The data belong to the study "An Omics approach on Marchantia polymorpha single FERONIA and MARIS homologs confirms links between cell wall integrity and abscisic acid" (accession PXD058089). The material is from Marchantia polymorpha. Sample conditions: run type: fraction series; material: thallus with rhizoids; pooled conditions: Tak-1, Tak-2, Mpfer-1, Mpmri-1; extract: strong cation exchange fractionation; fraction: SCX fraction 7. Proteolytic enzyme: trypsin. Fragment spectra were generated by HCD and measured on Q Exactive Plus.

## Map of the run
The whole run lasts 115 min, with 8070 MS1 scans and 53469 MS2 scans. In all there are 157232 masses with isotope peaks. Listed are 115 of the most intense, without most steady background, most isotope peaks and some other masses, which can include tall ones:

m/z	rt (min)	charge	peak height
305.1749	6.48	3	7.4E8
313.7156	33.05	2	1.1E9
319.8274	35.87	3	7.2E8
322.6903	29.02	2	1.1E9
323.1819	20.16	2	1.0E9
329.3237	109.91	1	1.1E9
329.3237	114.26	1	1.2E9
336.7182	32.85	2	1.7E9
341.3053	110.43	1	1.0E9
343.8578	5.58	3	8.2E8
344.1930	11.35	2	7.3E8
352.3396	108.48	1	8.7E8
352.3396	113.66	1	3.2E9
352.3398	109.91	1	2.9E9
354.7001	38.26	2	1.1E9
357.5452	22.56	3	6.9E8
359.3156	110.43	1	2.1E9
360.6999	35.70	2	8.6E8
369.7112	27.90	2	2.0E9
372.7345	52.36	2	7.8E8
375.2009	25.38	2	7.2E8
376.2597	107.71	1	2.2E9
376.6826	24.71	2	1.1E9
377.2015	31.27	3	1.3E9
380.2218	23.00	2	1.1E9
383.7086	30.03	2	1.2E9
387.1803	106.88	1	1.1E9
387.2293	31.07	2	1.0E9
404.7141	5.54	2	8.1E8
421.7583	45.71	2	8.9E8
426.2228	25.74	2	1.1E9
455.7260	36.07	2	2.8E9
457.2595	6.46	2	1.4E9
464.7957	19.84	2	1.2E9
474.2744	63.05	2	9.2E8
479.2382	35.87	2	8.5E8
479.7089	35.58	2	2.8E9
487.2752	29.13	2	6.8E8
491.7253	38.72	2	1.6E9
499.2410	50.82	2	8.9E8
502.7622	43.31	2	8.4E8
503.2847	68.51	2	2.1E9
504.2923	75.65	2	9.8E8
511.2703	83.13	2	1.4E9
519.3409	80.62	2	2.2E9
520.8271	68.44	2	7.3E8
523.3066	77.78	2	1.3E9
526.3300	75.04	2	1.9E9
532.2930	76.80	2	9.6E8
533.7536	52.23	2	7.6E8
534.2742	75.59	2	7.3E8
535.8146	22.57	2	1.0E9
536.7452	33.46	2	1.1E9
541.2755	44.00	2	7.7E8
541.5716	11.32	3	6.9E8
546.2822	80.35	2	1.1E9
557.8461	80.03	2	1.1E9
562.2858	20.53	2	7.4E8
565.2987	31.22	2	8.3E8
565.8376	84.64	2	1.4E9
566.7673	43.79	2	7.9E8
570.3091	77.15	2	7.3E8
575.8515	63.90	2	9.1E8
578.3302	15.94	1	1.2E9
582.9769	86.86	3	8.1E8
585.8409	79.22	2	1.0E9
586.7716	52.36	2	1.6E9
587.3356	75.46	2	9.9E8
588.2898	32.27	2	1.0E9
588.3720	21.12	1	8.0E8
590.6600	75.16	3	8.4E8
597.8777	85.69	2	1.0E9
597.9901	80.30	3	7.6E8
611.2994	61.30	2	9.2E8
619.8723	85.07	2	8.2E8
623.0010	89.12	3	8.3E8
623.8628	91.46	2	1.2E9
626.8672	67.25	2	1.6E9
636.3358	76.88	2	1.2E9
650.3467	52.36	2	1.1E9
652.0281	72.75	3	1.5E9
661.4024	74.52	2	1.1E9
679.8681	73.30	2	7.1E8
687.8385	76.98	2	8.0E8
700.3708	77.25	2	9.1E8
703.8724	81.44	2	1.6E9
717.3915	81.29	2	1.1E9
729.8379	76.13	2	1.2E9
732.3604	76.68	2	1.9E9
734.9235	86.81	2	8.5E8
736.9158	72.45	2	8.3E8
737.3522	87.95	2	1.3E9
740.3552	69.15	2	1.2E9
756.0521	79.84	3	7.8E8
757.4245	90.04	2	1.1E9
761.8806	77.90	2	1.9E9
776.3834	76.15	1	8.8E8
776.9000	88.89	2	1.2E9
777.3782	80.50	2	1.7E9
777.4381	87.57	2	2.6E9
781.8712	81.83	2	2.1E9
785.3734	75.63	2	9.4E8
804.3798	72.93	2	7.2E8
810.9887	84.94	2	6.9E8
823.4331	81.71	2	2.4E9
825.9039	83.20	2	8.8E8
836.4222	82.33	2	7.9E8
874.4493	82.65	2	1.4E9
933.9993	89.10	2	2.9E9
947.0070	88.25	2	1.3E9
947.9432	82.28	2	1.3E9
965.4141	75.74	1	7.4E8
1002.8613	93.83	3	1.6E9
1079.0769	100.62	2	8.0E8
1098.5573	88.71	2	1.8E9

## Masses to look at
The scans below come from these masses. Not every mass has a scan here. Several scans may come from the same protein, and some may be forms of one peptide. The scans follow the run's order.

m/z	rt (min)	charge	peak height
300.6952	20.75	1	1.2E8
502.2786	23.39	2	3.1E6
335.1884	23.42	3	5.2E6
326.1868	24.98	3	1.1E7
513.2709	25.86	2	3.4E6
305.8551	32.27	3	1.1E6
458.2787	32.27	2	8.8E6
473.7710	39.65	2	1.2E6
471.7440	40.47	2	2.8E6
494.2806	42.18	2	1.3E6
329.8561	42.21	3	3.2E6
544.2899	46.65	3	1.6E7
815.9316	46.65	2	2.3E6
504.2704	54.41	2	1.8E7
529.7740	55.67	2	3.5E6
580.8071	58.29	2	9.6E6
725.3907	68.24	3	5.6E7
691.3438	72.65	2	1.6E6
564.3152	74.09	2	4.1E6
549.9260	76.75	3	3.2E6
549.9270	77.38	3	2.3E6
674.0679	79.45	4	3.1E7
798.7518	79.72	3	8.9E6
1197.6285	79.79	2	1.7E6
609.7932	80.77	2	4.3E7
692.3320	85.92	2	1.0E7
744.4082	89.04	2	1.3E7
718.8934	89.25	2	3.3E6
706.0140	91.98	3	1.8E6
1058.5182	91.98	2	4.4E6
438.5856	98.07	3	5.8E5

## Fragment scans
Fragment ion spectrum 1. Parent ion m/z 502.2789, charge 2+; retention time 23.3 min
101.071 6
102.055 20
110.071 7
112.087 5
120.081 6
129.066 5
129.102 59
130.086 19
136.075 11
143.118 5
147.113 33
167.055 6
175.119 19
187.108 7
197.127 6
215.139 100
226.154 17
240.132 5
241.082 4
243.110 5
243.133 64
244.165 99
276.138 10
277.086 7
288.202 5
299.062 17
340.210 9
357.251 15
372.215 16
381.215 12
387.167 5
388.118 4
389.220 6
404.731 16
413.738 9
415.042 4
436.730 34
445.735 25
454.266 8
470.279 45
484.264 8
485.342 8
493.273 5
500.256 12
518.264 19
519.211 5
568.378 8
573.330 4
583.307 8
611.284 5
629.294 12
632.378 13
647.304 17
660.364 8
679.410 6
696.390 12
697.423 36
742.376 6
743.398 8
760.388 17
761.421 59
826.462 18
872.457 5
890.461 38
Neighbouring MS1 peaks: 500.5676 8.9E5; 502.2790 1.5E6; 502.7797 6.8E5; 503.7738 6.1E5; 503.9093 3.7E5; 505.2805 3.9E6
Match: LEEM[+15.9949]KLPK 0.99
Marked peaks: 102.055: imm. E | 129.102: y1-H2O | 130.086: y1-NH3 | 147.113: y1 | 215.139: a2 | 226.154: y2-H2O | 243.133: b2 | 244.165: y2 | 276.138: int M[+15.9949]K | 277.086: int EM[+15.9949] | 357.251: y3 | 381.215: y6²⁺ | 389.220: int M[+15.9949]KL | 413.738: y7-CH4SO²⁺ | 436.730: y7-H2O²⁺ | 445.735: y7²⁺ | 470.279: prec-CH4SO²⁺ | 485.342: y4 | 493.273: prec-H2O²⁺ | 518.264: int EM[+15.9949]KL | 519.211: b4 | 568.378: y5-CH4SO | 583.307: b5-CH4SO | 629.294: b5-H2O | 632.378: y5 | 647.304: b5 | 696.390: b6-CH4SO | 697.423: y6-CH4SO | 742.376: b6-H2O | 760.388: b6 | 761.421: y6 | 826.462: y7-CH4SO | 872.457: y7-H2O | 890.461: y7

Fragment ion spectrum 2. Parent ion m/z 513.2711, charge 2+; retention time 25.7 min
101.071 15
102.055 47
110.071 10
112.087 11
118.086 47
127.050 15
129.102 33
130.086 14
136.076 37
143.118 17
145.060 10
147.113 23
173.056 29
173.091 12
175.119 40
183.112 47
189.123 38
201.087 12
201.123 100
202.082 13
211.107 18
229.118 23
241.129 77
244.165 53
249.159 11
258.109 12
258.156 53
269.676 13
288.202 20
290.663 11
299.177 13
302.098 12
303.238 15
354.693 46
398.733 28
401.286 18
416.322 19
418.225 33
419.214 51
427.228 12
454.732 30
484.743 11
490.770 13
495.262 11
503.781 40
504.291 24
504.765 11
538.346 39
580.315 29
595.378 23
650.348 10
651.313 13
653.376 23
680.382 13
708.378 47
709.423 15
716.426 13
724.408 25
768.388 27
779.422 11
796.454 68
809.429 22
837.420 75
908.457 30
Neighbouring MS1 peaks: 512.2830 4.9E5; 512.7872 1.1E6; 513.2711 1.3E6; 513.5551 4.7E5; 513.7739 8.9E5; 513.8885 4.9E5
Match: TRPGPAQEAV 0.98
Marked peaks: 101.071: imm. Q | 102.055: imm. E | 112.087: imm. R-NH3 | 118.086: y1 | 189.123: y2 | 241.129: b2-NH3 | 258.156: b2 | 290.663: b6²⁺ | 354.693: b7²⁺ | 419.214: b8²⁺ | 454.732: b9²⁺ | 580.315: b6 | 680.382: a7 | 708.378: b7 | 768.388: y8 | 809.429: a8 | 837.420: b8 | 908.457: b9

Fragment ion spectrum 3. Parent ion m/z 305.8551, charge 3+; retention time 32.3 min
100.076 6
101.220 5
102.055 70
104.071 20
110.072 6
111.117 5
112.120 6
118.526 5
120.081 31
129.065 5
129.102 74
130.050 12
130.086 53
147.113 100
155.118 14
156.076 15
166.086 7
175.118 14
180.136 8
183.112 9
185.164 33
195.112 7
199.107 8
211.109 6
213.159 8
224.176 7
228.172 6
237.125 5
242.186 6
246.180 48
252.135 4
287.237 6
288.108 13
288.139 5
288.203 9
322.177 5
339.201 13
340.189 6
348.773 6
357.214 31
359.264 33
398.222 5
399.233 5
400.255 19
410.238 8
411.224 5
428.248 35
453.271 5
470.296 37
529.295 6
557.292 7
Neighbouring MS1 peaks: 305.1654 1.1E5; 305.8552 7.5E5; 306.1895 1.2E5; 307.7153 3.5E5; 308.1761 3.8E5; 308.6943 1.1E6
Match: KLDAELVK 0.90
Marked peaks: 102.055: imm. E | 129.102: y1-H2O | 130.086: y1-NH3 | 147.113: y1 | 180.136: y3²⁺ | 185.164: int LV-CO | 213.159: int LV | 224.176: b2-H2O | 228.172: y2-H2O | 242.186: b2 | 246.180: y2 | 339.201: b3-H2O | 340.189: b3-NH3 | 357.214: b3 | 359.264: y3 | 400.255: a4 | 410.238: b4-H2O | 411.224: b4-NH3 | 428.248: b4 | 470.296: y4-H2O | 529.295: a5 | 557.292: b5

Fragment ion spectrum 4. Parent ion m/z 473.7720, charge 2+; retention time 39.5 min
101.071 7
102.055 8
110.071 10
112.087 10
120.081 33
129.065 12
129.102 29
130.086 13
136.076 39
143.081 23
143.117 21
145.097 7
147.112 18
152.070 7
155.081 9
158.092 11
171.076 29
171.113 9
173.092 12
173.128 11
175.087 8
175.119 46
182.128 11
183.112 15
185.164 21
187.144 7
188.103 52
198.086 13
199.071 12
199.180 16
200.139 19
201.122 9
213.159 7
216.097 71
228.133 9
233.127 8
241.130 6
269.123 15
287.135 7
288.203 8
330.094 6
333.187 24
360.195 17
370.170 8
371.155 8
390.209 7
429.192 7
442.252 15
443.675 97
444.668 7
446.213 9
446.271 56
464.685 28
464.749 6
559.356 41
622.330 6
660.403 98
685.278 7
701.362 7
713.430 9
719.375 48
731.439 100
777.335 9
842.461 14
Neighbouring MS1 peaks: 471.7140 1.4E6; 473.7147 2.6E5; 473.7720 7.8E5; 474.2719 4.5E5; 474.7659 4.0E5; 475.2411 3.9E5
Match: NTATLLSAR 0.90
Marked peaks: 112.087: imm. R-NH3 | 145.097: int TA-CO | 155.081: int TA-H2O | 158.092: y1-NH3 | 173.092: int TA | 173.128: int LS-CO | 175.119: y1 | 183.112: int LS-H2O | 188.103: a2 | 198.086: b2-H2O | 199.071: b2-NH3 | 201.122: int LS | 216.097: b2 | 269.123: b3-H2O | 287.135: b3 | 333.187: y3 | 370.170: b4-H2O | 371.155: b4-NH3 | 446.271: y4 | 559.356: y5 | 660.403: y6 | 713.430: y7-H2O | 731.439: y7

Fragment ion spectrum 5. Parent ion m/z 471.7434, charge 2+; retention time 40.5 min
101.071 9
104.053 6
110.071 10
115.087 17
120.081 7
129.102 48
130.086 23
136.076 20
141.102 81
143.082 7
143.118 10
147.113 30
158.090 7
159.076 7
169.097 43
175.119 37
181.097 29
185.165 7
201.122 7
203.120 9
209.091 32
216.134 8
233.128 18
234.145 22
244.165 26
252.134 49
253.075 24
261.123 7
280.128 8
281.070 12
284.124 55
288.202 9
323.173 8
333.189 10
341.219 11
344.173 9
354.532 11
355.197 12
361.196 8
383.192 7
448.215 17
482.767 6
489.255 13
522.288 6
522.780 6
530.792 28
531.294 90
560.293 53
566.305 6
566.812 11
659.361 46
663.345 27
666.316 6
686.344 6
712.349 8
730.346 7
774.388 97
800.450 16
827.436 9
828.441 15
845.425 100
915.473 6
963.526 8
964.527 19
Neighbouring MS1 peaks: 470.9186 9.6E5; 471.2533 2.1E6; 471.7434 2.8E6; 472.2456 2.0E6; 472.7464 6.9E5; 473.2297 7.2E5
Match: PADVAQWR 0.99
Marked peaks: 101.071: imm. Q | 141.102: a2 | 158.090: y1-NH3 | 169.097: b2 | 175.119: y1 | 284.124: b3 | 344.173: y2-NH3 | 355.197: a4 | 361.196: y2 | 383.192: b4 | 489.255: y3 | 560.293: y4 | 659.361: y5 | 774.388: y6 | 845.425: y7

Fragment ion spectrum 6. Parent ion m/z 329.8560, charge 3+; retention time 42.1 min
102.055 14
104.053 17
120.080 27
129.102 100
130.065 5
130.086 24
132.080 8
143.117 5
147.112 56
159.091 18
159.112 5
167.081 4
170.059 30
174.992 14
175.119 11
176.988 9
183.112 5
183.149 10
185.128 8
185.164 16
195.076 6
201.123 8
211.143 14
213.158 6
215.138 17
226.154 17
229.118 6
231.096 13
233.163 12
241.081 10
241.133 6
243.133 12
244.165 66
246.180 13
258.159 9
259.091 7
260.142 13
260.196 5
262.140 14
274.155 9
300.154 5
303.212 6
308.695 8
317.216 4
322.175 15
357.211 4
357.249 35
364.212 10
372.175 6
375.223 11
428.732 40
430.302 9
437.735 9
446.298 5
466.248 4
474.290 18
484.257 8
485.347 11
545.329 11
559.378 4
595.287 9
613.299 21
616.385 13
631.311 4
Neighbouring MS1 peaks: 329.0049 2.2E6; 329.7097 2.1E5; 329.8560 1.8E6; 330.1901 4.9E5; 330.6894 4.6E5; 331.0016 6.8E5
Compared with scan 1, the neutral mass is about 16.00 Da lighter. The peaks in common include that scan's b2, y1, y2, y3 and y4. Moved by the same mass, divided by the ion's charge: that scan's b5 to 631.311, y5 to 616.385, y7²⁺ to 437.735.
Match: LEEMKLPK 0.99
Marked peaks: 102.055: imm. E | 104.053: imm. M | 129.102: y1-H2O | 130.086: y1-NH3 | 147.112: y1 | 215.138: a2 | 226.154: y2-H2O | 243.133: b2 | 244.165: y2 | 308.695: y5²⁺ | 357.249: y3 | 364.212: y6-H2O²⁺ | 372.175: b3 | 428.732: y7-H2O²⁺ | 437.735: y7²⁺ | 485.347: y4 | 613.299: b5-H2O | 616.385: y5 | 631.311: b5

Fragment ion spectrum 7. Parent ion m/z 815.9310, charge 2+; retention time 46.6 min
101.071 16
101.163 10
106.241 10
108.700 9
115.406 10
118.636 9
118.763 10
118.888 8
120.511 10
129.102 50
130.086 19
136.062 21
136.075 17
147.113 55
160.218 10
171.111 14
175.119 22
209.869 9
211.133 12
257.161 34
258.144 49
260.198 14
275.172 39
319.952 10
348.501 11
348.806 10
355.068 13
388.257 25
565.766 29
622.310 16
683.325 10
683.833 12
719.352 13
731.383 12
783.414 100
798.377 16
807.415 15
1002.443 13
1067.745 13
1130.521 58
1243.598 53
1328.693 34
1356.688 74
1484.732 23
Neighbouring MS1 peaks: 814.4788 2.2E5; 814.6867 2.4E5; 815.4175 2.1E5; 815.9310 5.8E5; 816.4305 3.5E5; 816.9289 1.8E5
Match: VAYNDRPNAELIQK 0.90
Marked peaks: 101.071: imm. Q | 129.102: y1-H2O | 130.086: y1-NH3 | 136.075: imm. Y | 147.113: y1 | 171.111: b2 | 257.161: y2-H2O | 258.144: y2-NH3 | 275.172: y2 | 388.257: y3 | 565.766: b10²⁺ | 622.310: b11²⁺ | 719.352: b6 | 798.377: b7-H2O | 807.415: prec-NH3²⁺ | 1130.521: b10 | 1243.598: b11 | 1328.693: a12 | 1356.688: b12 | 1484.732: b13

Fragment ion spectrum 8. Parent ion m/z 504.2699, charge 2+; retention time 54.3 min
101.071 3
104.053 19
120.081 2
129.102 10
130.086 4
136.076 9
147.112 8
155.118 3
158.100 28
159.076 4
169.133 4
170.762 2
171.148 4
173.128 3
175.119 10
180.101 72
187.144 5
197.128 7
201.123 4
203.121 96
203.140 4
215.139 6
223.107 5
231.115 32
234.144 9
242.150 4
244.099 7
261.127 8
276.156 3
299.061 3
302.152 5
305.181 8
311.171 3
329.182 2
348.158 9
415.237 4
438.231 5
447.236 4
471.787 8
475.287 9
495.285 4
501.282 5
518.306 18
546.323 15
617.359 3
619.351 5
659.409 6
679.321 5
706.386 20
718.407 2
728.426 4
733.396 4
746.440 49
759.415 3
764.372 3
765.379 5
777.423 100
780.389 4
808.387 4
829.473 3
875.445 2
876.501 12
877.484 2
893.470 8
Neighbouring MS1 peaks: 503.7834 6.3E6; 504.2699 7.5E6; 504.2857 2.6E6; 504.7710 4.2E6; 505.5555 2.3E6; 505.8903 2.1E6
Match: MVASTPFVR 0.99
Marked peaks: 104.053: imm. M | 120.081: imm. F | 159.076: int AS | 175.119: y1 | 203.121: a2 | 231.115: b2 | 302.152: b3 | 501.282: y4-NH3 | 518.306: y4 | 619.351: y5 | 706.386: y6 | 759.415: y7-H2O | 777.423: y7 | 876.501: y8
Likely also present: LM[+15.9949]SLAGLASK, charge 2, m/z 503.78; its peaks: 147.112: y1 | 234.144: y2 | 261.127: b2 | 305.181: y3 | 348.158: b3 | 475.287: y5 | 546.323: y6 | 659.409: y7 | 746.440: y8 | 893.470: y9

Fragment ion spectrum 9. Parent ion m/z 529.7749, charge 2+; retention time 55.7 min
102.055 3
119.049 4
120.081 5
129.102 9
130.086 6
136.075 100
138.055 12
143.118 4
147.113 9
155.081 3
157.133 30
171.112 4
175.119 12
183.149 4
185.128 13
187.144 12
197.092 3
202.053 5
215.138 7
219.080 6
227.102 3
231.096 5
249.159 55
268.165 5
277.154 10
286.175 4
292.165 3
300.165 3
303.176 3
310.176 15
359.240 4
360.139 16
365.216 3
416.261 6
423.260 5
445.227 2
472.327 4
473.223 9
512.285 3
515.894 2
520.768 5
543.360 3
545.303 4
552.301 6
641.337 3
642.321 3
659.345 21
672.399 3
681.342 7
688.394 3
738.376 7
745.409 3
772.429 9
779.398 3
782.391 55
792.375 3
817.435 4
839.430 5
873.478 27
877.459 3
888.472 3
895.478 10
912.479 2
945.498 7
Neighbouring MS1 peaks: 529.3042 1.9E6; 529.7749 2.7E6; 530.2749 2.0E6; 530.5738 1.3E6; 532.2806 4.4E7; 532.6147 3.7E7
Match: YLTEEIYK 0.99
Marked peaks: 102.055: imm. E | 129.102: y1-H2O | 130.086: y1-NH3 | 136.075: imm. Y | 147.113: y1 | 187.144: int LT-CO | 215.138: int LT | 231.096: int TE | 249.159: a2 | 277.154: b2 | 292.165: y2-H2O | 310.176: y2 | 360.139: int TEE | 423.260: y3 | 473.223: int LTEE | 520.768: prec-H2O²⁺ | 552.301: y4 | 681.342: y5 | 782.391: y6 | 877.459: y7-H2O | 895.478: y7
Likely also present: AITLNEIQR, charge 2, m/z 529.30; its peaks: 175.119: y1 | 185.128: b2 | 286.175: b3 | 303.176: y2 | 416.261: y3 | 545.303: y4 | 659.345: y5 | 772.429: y6 | 873.478: y7

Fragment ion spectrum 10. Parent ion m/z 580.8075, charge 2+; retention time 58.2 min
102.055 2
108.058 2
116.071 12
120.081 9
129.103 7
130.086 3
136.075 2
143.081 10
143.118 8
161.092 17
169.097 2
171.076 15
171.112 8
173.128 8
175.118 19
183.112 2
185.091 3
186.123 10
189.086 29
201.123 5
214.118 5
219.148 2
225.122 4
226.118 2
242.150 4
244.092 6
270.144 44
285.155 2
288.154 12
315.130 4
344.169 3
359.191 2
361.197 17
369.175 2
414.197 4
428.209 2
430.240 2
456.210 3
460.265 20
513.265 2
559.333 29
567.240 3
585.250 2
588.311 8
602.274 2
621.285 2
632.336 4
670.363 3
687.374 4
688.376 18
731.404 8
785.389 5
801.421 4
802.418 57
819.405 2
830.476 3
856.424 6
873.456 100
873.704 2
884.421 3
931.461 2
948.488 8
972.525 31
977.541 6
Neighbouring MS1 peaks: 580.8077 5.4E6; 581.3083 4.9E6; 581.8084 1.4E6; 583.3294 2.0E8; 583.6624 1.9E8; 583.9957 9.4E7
Match: STVANEVVWR 0.99
Marked peaks: 102.055: imm. E | 143.118: int VA-CO | 161.092: a2 | 171.076: b2-H2O | 171.112: int VA | 173.128: int TV-CO | 175.118: y1 | 183.112: int TV-H2O | 189.086: b2 | 201.123: int TV | 244.092: int NE | 270.144: b3-H2O | 285.155: int VAN | 288.154: b3 | 315.130: int ANE | 344.169: y2-NH3 | 359.191: b4 | 361.197: y2 | 414.197: int VANE | 456.210: b5-NH3 | 460.265: y3 | 559.333: y4 | 585.250: b6-NH3 | 602.274: b6 | 670.363: y5-H2O | 688.376: y5 | 785.389: y6-NH3 | 802.418: y6 | 856.424: y7-NH3 | 873.456: y7 | 972.525: y8

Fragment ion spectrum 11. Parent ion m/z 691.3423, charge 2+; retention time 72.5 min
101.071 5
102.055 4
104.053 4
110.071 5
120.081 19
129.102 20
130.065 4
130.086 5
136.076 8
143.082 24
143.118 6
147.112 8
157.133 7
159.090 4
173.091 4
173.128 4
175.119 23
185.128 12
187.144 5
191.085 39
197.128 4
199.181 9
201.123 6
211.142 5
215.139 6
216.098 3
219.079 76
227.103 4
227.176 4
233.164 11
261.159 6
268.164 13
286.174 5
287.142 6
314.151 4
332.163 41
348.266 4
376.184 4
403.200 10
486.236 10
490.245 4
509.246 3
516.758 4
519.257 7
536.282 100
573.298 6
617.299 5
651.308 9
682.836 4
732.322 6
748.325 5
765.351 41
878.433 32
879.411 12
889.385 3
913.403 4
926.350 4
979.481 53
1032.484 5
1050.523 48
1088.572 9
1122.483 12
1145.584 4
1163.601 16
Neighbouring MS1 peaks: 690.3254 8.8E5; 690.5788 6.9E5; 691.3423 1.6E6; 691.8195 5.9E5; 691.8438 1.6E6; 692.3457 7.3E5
Match: SMLATLNDPYTR 0.99
Marked peaks: 104.053: imm. M | 136.076: imm. Y | 157.133: int LA-CO | 173.091: int AT | 175.119: y1 | 185.128: int LA | 187.144: int TL-CO | 191.085: a2 | 197.128: int TL-H2O | 215.139: int TL | 219.079: b2 | 268.164: int LAT-H2O | 286.174: int LAT | 314.151: b3-H2O | 332.163: b3 | 403.200: b4 | 486.236: b5-H2O | 490.245: y8²⁺ | 516.758: y9-H2O²⁺ | 519.257: y4-NH3 | 536.282: y4 | 573.298: y10-H2O²⁺ | 651.308: y5 | 748.325: y6-NH3 | 765.351: y6 | 878.433: y7 | 979.481: y8 | 1050.523: y9 | 1145.584: y10-H2O | 1163.601: y10
Likely also present: LFDQFDVNNDR, charge 2, m/z 691.82; its peaks: 261.159: b2 | 376.184: b3 | 617.299: y5 | 732.322: y6 | 1122.483: y9

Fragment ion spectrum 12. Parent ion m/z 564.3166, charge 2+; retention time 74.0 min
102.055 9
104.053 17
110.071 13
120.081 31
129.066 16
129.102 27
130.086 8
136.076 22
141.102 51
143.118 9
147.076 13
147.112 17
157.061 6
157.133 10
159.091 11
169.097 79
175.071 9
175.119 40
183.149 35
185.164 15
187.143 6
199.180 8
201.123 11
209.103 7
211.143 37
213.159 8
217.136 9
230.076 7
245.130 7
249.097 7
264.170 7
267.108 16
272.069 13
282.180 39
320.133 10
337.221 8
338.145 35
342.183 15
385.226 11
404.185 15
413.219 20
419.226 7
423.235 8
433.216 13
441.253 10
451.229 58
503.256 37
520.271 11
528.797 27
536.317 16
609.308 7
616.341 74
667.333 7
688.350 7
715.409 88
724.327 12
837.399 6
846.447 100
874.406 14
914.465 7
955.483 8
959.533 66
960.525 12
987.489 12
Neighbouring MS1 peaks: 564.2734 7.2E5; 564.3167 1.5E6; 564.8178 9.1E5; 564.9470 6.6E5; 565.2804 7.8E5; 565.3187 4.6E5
Match: APLMVLVNDR 0.99
Marked peaks: 104.053: imm. M | 141.102: a2 | 169.097: b2 | 175.119: y1 | 183.149: int PL-CO | 185.164: int VL-CO | 211.143: int PL | 213.159: int VL | 217.136: int LM-CO | 230.076: int ND | 245.130: int LM | 264.170: b3-H2O | 282.180: b3 | 342.183: int PLM | 385.226: a4 | 404.185: y3 | 413.219: b4 | 441.253: int PLMV | 503.256: y4 | 528.797: y9²⁺ | 616.341: y5 | 715.409: y6 | 846.447: y7 | 959.533: y8

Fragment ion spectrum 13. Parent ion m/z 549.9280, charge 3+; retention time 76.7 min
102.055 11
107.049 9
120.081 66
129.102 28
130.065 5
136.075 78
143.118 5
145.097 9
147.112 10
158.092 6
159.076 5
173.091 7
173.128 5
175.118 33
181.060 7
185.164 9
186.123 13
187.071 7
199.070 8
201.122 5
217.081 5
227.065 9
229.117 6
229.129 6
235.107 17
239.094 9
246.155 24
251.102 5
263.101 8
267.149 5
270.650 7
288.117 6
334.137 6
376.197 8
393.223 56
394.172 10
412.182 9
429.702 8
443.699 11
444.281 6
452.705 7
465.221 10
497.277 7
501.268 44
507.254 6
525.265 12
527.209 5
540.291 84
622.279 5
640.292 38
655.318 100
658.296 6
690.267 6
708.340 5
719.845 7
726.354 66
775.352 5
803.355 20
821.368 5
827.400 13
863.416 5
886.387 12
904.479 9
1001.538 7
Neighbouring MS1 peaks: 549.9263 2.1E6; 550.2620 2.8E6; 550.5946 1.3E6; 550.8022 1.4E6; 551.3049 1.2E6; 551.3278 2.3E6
Match: EDGKIDYTADFFAR 0.99
Marked peaks: 102.055: a1 | 120.081: imm. F | 136.075: imm. Y | 145.097: int TA-CO | 158.092: y1-NH3 | 159.076: int AD-CO | 173.091: int TA | 175.118: y1 | 186.123: int GK | 187.071: int AD | 201.122: int ID-CO | 217.081: a2 | 227.065: b2-H2O | 229.117: int ID | 229.129: y2-NH3 | 235.107: int DF-CO | 246.155: y2 | 263.101: int DF | 270.650: y4²⁺ | 288.117: int TAD | 334.137: int ADF | 376.197: y3-NH3 | 393.223: y3 | 412.182: b4-H2O | 452.705: b8-H2O²⁺ | 525.265: b5-H2O | 540.291: y4 | 640.292: b6-H2O | 655.318: y5 | 658.296: b6 | 708.340: y6-H2O | 726.354: y6 | 803.355: b7-H2O | 821.368: b7 | 827.400: y7

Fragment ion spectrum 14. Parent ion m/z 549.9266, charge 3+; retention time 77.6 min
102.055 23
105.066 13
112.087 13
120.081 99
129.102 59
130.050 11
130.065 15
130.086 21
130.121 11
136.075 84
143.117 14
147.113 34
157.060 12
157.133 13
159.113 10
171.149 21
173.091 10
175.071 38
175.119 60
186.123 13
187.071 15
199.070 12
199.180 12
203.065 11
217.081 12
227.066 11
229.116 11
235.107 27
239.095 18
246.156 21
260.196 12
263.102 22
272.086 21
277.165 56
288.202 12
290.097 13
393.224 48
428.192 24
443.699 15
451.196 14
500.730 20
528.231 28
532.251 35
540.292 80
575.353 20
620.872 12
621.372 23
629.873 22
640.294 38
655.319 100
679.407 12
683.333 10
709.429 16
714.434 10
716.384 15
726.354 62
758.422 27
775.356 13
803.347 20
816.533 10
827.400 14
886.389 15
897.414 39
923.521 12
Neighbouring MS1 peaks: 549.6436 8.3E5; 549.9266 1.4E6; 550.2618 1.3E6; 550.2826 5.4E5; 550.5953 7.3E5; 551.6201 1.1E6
Same precursor as scan 13. Shared peaks include scan 13's y1, y2, y3, y4, y5, y6 and y7.
Match: EDGKIDYTADFFAR 0.99
Marked peaks: 102.055: a1 | 112.087: imm. R-NH3 | 120.081: imm. F | 136.075: imm. Y | 173.091: int TA | 175.119: y1 | 186.123: int GK | 187.071: int AD | 217.081: a2 | 227.066: b2-H2O | 229.116: int ID | 235.107: int DF-CO | 246.156: y2 | 263.102: int DF | 393.224: y3 | 540.292: y4 | 640.294: b6-H2O | 655.319: y5 | 726.354: y6 | 803.347: b7-H2O | 827.400: y7

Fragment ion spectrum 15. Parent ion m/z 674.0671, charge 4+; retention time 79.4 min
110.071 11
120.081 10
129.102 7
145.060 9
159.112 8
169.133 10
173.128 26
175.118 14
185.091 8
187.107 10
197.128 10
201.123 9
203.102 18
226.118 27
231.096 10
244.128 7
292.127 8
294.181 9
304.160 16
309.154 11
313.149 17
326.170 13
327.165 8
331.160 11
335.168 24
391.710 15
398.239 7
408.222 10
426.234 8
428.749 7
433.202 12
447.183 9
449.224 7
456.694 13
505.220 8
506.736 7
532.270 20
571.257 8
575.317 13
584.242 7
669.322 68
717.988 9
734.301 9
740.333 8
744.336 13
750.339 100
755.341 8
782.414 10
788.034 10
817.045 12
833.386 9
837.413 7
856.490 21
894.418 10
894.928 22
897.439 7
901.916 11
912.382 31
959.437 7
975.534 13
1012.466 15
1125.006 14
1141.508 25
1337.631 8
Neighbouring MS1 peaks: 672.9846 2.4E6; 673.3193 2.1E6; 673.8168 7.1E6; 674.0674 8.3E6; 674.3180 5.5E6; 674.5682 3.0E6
Match: GSVSLPSFDHGVGDPVEDDIHVEER via the M+1 peak 0.99
Marked peaks: 110.071: imm. H | 120.081: imm. F | 145.060: b2 | 159.112: int SV-CO | 169.133: int PV-CO | 173.128: int SL-CO | 175.118: y1 | 185.091: int PS | 187.107: int SV | 197.128: int PV | 201.123: int SL | 226.118: b3-H2O | 244.128: b3 | 304.160: y2 | 313.149: b4-H2O | 326.170: int PVE | 331.160: b4 | 335.168: y5²⁺ | 391.710: y6²⁺ | 426.234: b5-H2O | 433.202: y3 | 447.183: int PSFD | 449.224: y7²⁺ | 506.736: y8²⁺ | 532.270: y4 | 571.257: y9²⁺ | 584.242: int PSFDH | 717.988: y19³⁺ | 750.339: y20³⁺ | 755.341: y13²⁺ | 782.414: y6 | 788.034: y21³⁺ | 817.045: y22³⁺ | 833.386: y15²⁺ | 897.439: y7 | 901.916: y16²⁺ | 959.437: y17²⁺ | 1012.466: y8 | 1125.006: y20²⁺ | 1141.508: y9 | 1337.631: y11

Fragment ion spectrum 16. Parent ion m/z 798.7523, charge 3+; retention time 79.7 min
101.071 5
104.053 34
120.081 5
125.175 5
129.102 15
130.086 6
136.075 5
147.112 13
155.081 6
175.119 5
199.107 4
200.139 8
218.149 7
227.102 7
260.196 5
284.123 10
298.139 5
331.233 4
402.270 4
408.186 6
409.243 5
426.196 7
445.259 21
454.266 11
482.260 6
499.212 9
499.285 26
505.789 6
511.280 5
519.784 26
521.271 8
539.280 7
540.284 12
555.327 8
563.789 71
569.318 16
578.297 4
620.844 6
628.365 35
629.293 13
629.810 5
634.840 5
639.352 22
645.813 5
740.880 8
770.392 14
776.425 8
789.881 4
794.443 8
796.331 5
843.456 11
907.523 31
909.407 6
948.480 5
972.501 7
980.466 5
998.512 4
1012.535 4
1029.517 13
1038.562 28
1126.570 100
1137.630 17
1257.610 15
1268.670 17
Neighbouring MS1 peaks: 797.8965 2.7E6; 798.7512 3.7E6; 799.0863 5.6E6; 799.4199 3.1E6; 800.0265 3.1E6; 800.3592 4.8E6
Match: KQEIPPTLMVMPGESQPEALAK 0.99
Marked peaks: 101.071: imm. Q | 104.053: imm. M | 120.081: b2-H2O²⁺ | 129.102: y1-H2O | 130.086: y1-NH3 | 147.112: y1 | 155.081: int PG | 199.107: int PT | 200.139: y2-H2O | 218.149: y2 | 227.102: int PE | 284.123: int PGE | 298.139: int PEA | 331.233: y3 | 402.270: y4 | 409.243: int IPPT | 426.196: int QPEA | 445.259: b8-H2O²⁺ | 454.266: b8²⁺ | 482.260: b4-NH3 | 499.212: int PGESQ | 499.285: b4 | 519.784: b9²⁺ | 540.284: int PPTLM | 563.789: y11²⁺ | 569.318: b10²⁺ | 628.365: y6 | 634.840: b11²⁺ | 639.352: int PPTLMV | 776.425: b7-H2O | 794.443: b7 | 843.456: y8 | 907.523: b8 | 948.480: y18²⁺ | 972.501: y9 | 1029.517: y10 | 1038.562: b9 | 1126.570: y11 | 1137.630: b10 | 1257.610: y12 | 1268.670: b11

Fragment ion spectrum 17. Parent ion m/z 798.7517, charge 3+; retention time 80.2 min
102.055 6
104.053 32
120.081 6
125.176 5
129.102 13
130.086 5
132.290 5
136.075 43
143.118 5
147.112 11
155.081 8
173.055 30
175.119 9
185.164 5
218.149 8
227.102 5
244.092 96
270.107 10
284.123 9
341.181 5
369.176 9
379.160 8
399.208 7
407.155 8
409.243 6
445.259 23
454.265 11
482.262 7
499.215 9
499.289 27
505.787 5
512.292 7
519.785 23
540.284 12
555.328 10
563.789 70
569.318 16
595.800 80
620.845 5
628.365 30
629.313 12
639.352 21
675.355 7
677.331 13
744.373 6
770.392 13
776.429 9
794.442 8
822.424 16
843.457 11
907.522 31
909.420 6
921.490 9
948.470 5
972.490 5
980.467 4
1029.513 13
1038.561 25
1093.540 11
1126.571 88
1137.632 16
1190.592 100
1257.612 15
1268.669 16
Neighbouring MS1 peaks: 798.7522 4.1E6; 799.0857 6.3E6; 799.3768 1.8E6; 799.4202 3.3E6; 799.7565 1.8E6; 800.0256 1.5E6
The same precursor as scan 16. Shared peaks include that scan's y2, y6, y8, y9, y10, y11, y11²⁺ and y12.
Match: KQEIPPTLMVMPGESQPEALAK 0.99
Marked peaks: 102.055: imm. E | 104.053: imm. M | 120.081: b2-H2O²⁺ | 129.102: y1-H2O | 130.086: y1-NH3 | 147.112: y1 | 155.081: int PG | 218.149: y2 | 227.102: int PE | 284.123: int PGE | 369.176: b3-NH3 | 409.243: int IPPT | 445.259: b8-H2O²⁺ | 454.265: b8²⁺ | 482.262: b4-NH3 | 499.215: int PGESQ | 499.289: b4 | 519.785: b9²⁺ | 540.284: int PPTLM | 563.789: y11²⁺ | 569.318: b10²⁺ | 628.365: y6 | 629.313: y12²⁺ | 639.352: int PPTLMV | 776.429: b7-H2O | 794.442: b7 | 843.457: y8 | 907.522: b8 | 972.490: y9 | 1029.513: y10 | 1038.561: b9 | 1126.571: y11 | 1137.632: b10 | 1257.612: y12 | 1268.669: b11

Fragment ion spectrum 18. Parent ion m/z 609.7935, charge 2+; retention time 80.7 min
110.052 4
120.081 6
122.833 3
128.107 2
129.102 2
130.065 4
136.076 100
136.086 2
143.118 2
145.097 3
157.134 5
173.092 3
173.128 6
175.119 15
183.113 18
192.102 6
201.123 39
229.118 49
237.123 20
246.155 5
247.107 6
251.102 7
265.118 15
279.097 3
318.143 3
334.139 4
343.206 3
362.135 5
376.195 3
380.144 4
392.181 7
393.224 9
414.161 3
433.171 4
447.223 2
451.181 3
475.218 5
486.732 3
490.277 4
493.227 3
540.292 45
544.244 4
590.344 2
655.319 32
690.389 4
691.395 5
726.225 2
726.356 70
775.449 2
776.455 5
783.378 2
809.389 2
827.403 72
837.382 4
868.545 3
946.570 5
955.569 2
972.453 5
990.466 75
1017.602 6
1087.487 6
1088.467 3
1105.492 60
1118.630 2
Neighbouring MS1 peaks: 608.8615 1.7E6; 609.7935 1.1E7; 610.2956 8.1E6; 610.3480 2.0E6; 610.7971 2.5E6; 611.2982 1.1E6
Against scan 14, this peptide measures about 429.19 Da lighter. Recurring here: scan 14's y1, y2, y3, y4, y5, y6 and y7.
Match: IDYTADFFAR 0.99
Marked peaks: 120.081: imm. F | 136.076: imm. Y | 145.097: int TA-CO | 173.092: int TA | 175.119: y1 | 201.123: a2 | 229.118: b2 | 237.123: int YT-CO | 246.155: y2 | 247.107: int YT-H2O | 251.102: int DY-CO | 265.118: int YT | 279.097: int DY | 334.139: int ADF | 362.135: int DYT-H2O | 376.195: y3-NH3 | 380.144: int DYT | 392.181: b3 | 393.224: y3 | 451.181: int DYTA | 475.218: b4-H2O | 486.732: y8-H2O²⁺ | 493.227: b4 | 540.292: y4 | 544.244: y9-H2O²⁺ | 655.319: y5 | 726.356: y6 | 809.389: y7-H2O | 827.403: y7 | 972.453: y8-H2O | 990.466: y8 | 1087.487: y9-H2O | 1088.467: y9-NH3 | 1105.492: y9

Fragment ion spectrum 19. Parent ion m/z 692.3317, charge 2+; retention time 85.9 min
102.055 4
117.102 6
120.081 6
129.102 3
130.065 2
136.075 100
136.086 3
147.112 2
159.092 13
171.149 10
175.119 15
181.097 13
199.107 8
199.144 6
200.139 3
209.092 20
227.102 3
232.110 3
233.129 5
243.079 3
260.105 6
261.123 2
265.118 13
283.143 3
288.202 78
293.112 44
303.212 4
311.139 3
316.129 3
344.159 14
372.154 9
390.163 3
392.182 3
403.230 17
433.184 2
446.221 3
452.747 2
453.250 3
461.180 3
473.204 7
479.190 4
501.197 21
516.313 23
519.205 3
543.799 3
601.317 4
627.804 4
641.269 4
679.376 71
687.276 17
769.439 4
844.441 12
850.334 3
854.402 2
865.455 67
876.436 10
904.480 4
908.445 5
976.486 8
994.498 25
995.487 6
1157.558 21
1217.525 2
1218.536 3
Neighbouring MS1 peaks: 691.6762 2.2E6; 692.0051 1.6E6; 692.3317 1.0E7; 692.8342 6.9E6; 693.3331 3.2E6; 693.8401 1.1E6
Match: EPYEWYLDLR 0.99
Marked peaks: 102.055: a1 | 136.075: imm. Y | 159.092: imm. W | 175.119: y1 | 199.107: a2 | 209.092: b2-H2O | 227.102: b2 | 233.129: int PY-CO | 261.123: int PY | 265.118: int YE-CO | 288.202: y2 | 293.112: int YE | 316.129: int EW | 372.154: b3-H2O | 390.163: b3 | 392.182: int YLD | 403.230: y3 | 461.180: int YEW-H2O | 479.190: int YEW | 501.197: b4-H2O | 516.313: y4 | 519.205: b4 | 627.804: y9²⁺ | 679.376: y5 | 687.276: b5-H2O | 850.334: b6-H2O | 865.455: y6 | 976.486: y7-H2O | 994.498: y7 | 1157.558: y8

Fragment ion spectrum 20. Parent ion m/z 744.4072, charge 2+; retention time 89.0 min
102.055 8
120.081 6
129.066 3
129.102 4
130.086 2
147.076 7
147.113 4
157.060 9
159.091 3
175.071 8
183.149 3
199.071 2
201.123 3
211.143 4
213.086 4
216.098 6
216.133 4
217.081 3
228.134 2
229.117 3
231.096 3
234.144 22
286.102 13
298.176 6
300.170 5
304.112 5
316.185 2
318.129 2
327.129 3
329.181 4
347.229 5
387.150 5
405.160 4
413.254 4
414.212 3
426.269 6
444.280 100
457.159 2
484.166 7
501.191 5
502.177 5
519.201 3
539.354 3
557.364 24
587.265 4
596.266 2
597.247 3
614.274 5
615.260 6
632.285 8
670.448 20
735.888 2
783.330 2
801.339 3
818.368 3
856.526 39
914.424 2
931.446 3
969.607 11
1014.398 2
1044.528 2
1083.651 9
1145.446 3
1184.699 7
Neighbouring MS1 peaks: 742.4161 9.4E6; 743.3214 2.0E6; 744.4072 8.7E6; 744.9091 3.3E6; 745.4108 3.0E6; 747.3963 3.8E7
Match: SSETNLWLLPLSK 0.99
Marked peaks: 102.055: imm. E | 129.102: y1-H2O | 130.086: y1-NH3 | 147.076: a2 | 147.113: y1 | 157.060: b2-H2O | 159.091: imm. W | 175.071: b2 | 183.149: int LP-CO | 199.071: int SE-H2O | 201.123: int LS | 211.143: int LP | 213.086: int ET-H2O | 216.098: int TN | 216.133: y2-H2O | 217.081: int SE | 228.134: int NL | 231.096: int ET | 234.144: y2 | 286.102: b3-H2O | 298.176: int PLS | 300.170: int LW | 304.112: b3 | 318.129: int SET | 329.181: int TNL | 347.229: y3 | 387.150: b4-H2O | 405.160: b4 | 413.254: int LWL | 414.212: int NLW | 426.269: y4-H2O | 444.280: y4 | 501.191: b5-H2O | 502.177: b5-NH3 | 519.201: b5 | 539.354: y5-H2O | 557.364: y5 | 614.274: b6-H2O | 615.260: b6-NH3 | 632.285: b6 | 670.448: y6 | 735.888: prec-NH3²⁺ | 801.339: b7-NH3 | 818.368: b7 | 856.526: y7 | 914.424: b8-NH3 | 931.446: b8 | 969.607: y8 | 1044.528: b9 | 1083.651: y9 | 1184.699: y10

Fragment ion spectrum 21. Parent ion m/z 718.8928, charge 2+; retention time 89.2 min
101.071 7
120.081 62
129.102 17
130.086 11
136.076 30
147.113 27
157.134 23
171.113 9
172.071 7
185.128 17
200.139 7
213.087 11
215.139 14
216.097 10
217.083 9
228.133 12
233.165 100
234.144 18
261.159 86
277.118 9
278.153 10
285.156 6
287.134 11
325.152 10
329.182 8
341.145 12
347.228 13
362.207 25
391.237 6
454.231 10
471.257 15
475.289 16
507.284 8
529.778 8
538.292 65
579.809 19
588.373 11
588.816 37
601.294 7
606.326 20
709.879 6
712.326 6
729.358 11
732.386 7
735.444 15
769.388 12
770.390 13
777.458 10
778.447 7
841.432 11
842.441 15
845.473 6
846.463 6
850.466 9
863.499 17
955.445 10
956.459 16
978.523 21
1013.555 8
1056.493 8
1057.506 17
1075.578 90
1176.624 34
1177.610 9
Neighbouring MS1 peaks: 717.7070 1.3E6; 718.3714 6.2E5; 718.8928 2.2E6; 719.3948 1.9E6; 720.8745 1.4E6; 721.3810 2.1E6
Match: FLTPDQFLQLSK 0.99
Marked peaks: 101.071: imm. Q | 120.081: imm. F | 129.102: y1-H2O | 130.086: y1-NH3 | 147.113: y1 | 213.087: int PD | 215.139: int LT | 233.165: a2 | 234.144: y2 | 261.159: b2 | 329.182: int QLS | 341.145: int PDQ | 347.228: y3 | 362.207: b3 | 475.289: y4 | 529.778: y9-NH3²⁺ | 538.292: y9²⁺ | 579.809: y10-H2O²⁺ | 588.373: y5 | 588.816: y10²⁺ | 601.294: int PDQFL | 729.358: int PDQFLQ | 735.444: y6 | 863.499: y7 | 978.523: y8 | 1075.578: y9 | 1176.624: y10

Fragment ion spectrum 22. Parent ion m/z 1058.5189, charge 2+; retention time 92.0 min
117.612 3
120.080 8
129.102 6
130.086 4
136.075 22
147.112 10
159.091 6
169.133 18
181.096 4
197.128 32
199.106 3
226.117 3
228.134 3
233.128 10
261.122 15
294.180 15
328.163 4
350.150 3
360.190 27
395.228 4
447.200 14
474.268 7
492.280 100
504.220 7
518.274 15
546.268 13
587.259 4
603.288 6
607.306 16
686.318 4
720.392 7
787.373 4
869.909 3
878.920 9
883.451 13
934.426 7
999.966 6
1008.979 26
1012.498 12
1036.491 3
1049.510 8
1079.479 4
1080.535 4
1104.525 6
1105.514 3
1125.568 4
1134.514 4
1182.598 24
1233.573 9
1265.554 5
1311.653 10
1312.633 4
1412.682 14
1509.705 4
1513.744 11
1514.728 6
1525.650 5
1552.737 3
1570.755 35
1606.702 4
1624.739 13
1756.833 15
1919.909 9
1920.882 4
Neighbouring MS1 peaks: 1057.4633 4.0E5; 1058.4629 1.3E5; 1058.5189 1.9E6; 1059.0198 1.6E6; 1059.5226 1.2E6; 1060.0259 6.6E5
Match: VPYWGTTEGLEYLDPTFK 0.99
Marked peaks: 120.080: imm. F | 129.102: y1-H2O | 130.086: y1-NH3 | 136.075: imm. Y | 147.112: y1 | 159.091: imm. W | 169.133: a2 | 181.096: int PT-H2O | 197.128: b2 | 199.106: int PT | 233.128: int PY-CO | 261.122: int PY | 294.180: y2 | 350.150: int YW | 360.190: b3 | 395.228: y3 | 447.200: int PYW | 474.268: y4-H2O | 492.280: y4 | 504.220: int PYWG | 518.274: a4 | 546.268: b4 | 603.288: b5 | 607.306: y5 | 720.392: y6 | 787.373: b7-H2O | 869.909: y15-H2O²⁺ | 878.920: y15²⁺ | 883.451: y7 | 934.426: b8 | 999.966: y17-H2O²⁺ | 1008.979: y17²⁺ | 1012.498: y8 | 1049.510: prec-H2O²⁺ | 1104.525: b10 | 1125.568: y9 | 1182.598: y10 | 1233.573: b11 | 1412.682: y12 | 1509.705: b13 | 1513.744: y13 | 1552.737: y14-H2O | 1570.755: y14 | 1624.739: b14 | 1756.833: y15 | 1919.909: y16

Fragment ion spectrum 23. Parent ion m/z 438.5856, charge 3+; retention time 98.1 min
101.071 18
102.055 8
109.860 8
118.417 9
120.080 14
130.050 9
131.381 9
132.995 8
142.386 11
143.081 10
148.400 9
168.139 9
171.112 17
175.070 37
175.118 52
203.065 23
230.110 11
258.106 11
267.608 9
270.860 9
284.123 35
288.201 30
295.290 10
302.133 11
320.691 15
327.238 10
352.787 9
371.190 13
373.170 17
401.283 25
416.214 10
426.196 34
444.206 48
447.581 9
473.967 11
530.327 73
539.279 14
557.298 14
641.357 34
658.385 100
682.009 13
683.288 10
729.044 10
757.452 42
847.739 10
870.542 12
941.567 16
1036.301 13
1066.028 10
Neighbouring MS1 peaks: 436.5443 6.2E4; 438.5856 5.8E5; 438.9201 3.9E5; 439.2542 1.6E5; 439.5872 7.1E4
Match: DSVAAIVQEILR 0.99
Marked peaks: 101.071: imm. Q | 102.055: imm. E | 143.081: int AA | 171.112: int VA | 175.070: a2 | 175.118: y1 | 203.065: b2 | 230.110: int QE-CO | 258.106: int QE | 284.123: b3-H2O | 288.201: y2 | 302.133: b3 | 320.691: y5-H2O²⁺ | 371.190: int QEI | 373.170: b4 | 401.283: y3 | 416.214: a5 | 426.196: b5-H2O | 444.206: b5 | 530.327: y4 | 539.279: b6-H2O | 641.357: y5-NH3 | 658.385: y5 | 757.452: y6 | 870.542: y7 | 941.567: y8

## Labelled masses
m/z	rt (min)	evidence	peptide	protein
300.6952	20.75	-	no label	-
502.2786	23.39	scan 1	LEEM[+15.9949]KLPK	asparagine--tRNA ligase (A0A176VRX9)
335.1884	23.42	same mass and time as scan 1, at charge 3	LEEM[+15.9949]KLPK	asparagine--tRNA ligase (A0A176VRX9)
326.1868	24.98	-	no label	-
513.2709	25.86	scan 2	TRPGPAQEAV	Charged multivesicular body protein 5 (A0A176VI87)
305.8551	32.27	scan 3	KLDAELVK	Charged multivesicular body protein 5 (A0A176VI87)
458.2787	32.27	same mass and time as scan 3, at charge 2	KLDAELVK	Charged multivesicular body protein 5 (A0A176VI87)
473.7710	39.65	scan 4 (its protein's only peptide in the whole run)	NTATLLSAR	Aminotransferase class I/classII large domain-containing protein (A0AAF6B4R6) (rests on one peptide)
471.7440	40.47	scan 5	PADVAQWR	Phosphoribulokinase/uridine kinase domain-containing protein (A0AAF6AN75)
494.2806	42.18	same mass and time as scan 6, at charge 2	LEEMKLPK	asparagine--tRNA ligase (A0A176VRX9)
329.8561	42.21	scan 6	LEEMKLPK	asparagine--tRNA ligase (A0A176VRX9)
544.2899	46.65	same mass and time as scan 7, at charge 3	VAYNDRPNAELIQK	Phosphoribulokinase/uridine kinase domain-containing protein (A0AAF6AN75)
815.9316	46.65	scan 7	VAYNDRPNAELIQK	Phosphoribulokinase/uridine kinase domain-containing protein (A0AAF6AN75)
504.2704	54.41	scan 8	MVASTPFVR	asparagine--tRNA ligase (A0A176VRX9)
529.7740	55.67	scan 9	YLTEEIYK	asparagine--tRNA ligase (A0A176VRX9)
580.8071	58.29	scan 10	STVANEVVWR	Phosphoribulokinase/uridine kinase domain-containing protein (A0AAF6AN75)
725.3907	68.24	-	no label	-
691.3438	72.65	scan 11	SMLATLNDPYTR	C-terminal processing peptidase (A0AAF6C0K3)
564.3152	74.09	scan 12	APLMVLVNDR	C-terminal processing peptidase (A0AAF6C0K3)
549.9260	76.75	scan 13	EDGKIDYTADFFAR	asparagine--tRNA ligase (A0A176VRX9)
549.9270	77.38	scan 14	EDGKIDYTADFFAR	asparagine--tRNA ligase (A0A176VRX9)
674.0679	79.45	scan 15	GSVSLPSFDHGVGDPVEDDIHVEER via the M+1 peak	Phosphoribulokinase/uridine kinase domain-containing protein (A0AAF6AN75)
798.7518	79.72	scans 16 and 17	KQEIPPTLMVMPGESQPEALAK	asparagine--tRNA ligase (A0A176VRX9)
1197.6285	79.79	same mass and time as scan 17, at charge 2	KQEIPPTLMVMPGESQPEALAK	asparagine--tRNA ligase (A0A176VRX9)
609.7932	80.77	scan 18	IDYTADFFAR	asparagine--tRNA ligase (A0A176VRX9)
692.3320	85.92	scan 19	EPYEWYLDLR	asparagine--tRNA ligase (A0A176VRX9)
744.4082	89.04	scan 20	SSETNLWLLPLSK	Uncharacterized protein (A0A176WCM8)
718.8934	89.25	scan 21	FLTPDQFLQLSK	C-terminal processing peptidase (A0AAF6C0K3)
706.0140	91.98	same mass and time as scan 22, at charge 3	VPYWGTTEGLEYLDPTFK	Uncharacterized protein (A0A176WCM8)
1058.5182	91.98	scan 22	VPYWGTTEGLEYLDPTFK	Uncharacterized protein (A0A176WCM8)
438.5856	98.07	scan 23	DSVAAIVQEILR	Uncharacterized protein (A0A176WCM8)

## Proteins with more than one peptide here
- Scans 1, 6, 8, 9, 13, 14, 16, 17, 18 and 19: 7 peptides of asparagine--tRNA ligase (AXG93_285s1040, A0A176VRX9). These scans cover residues 252-273, 285-298, 396-404, 439-446 and 502-519 of its 561 residues.
- Scans 2 and 3: 2 peptides of Charged multivesicular body protein 5 (AXG93_2584s1560, A0A176VI87). These scans cover residues 37-44 and 52-61 of its 243 residues.
- Scans 5, 7, 10 and 15: 4 peptides of Phosphoribulokinase/uridine kinase domain-containing protein (Mp_1g09250, A0AAF6AN75). These scans cover residues 139-148, 217-241 and 293-314 of its 335 residues.
- Scans 11, 12 and 21: 3 peptides of C-terminal processing peptidase (Mp_7g16940, A0AAF6C0K3). These scans cover residues 303-326 and 522-531 of its 629 residues.
- Scans 20, 22 and 23: 3 peptides of Uncharacterized protein (AXG93_3483s1150, A0A176WCM8). These scans cover residues 148-165, 301-313 and 442-453 of its 473 residues.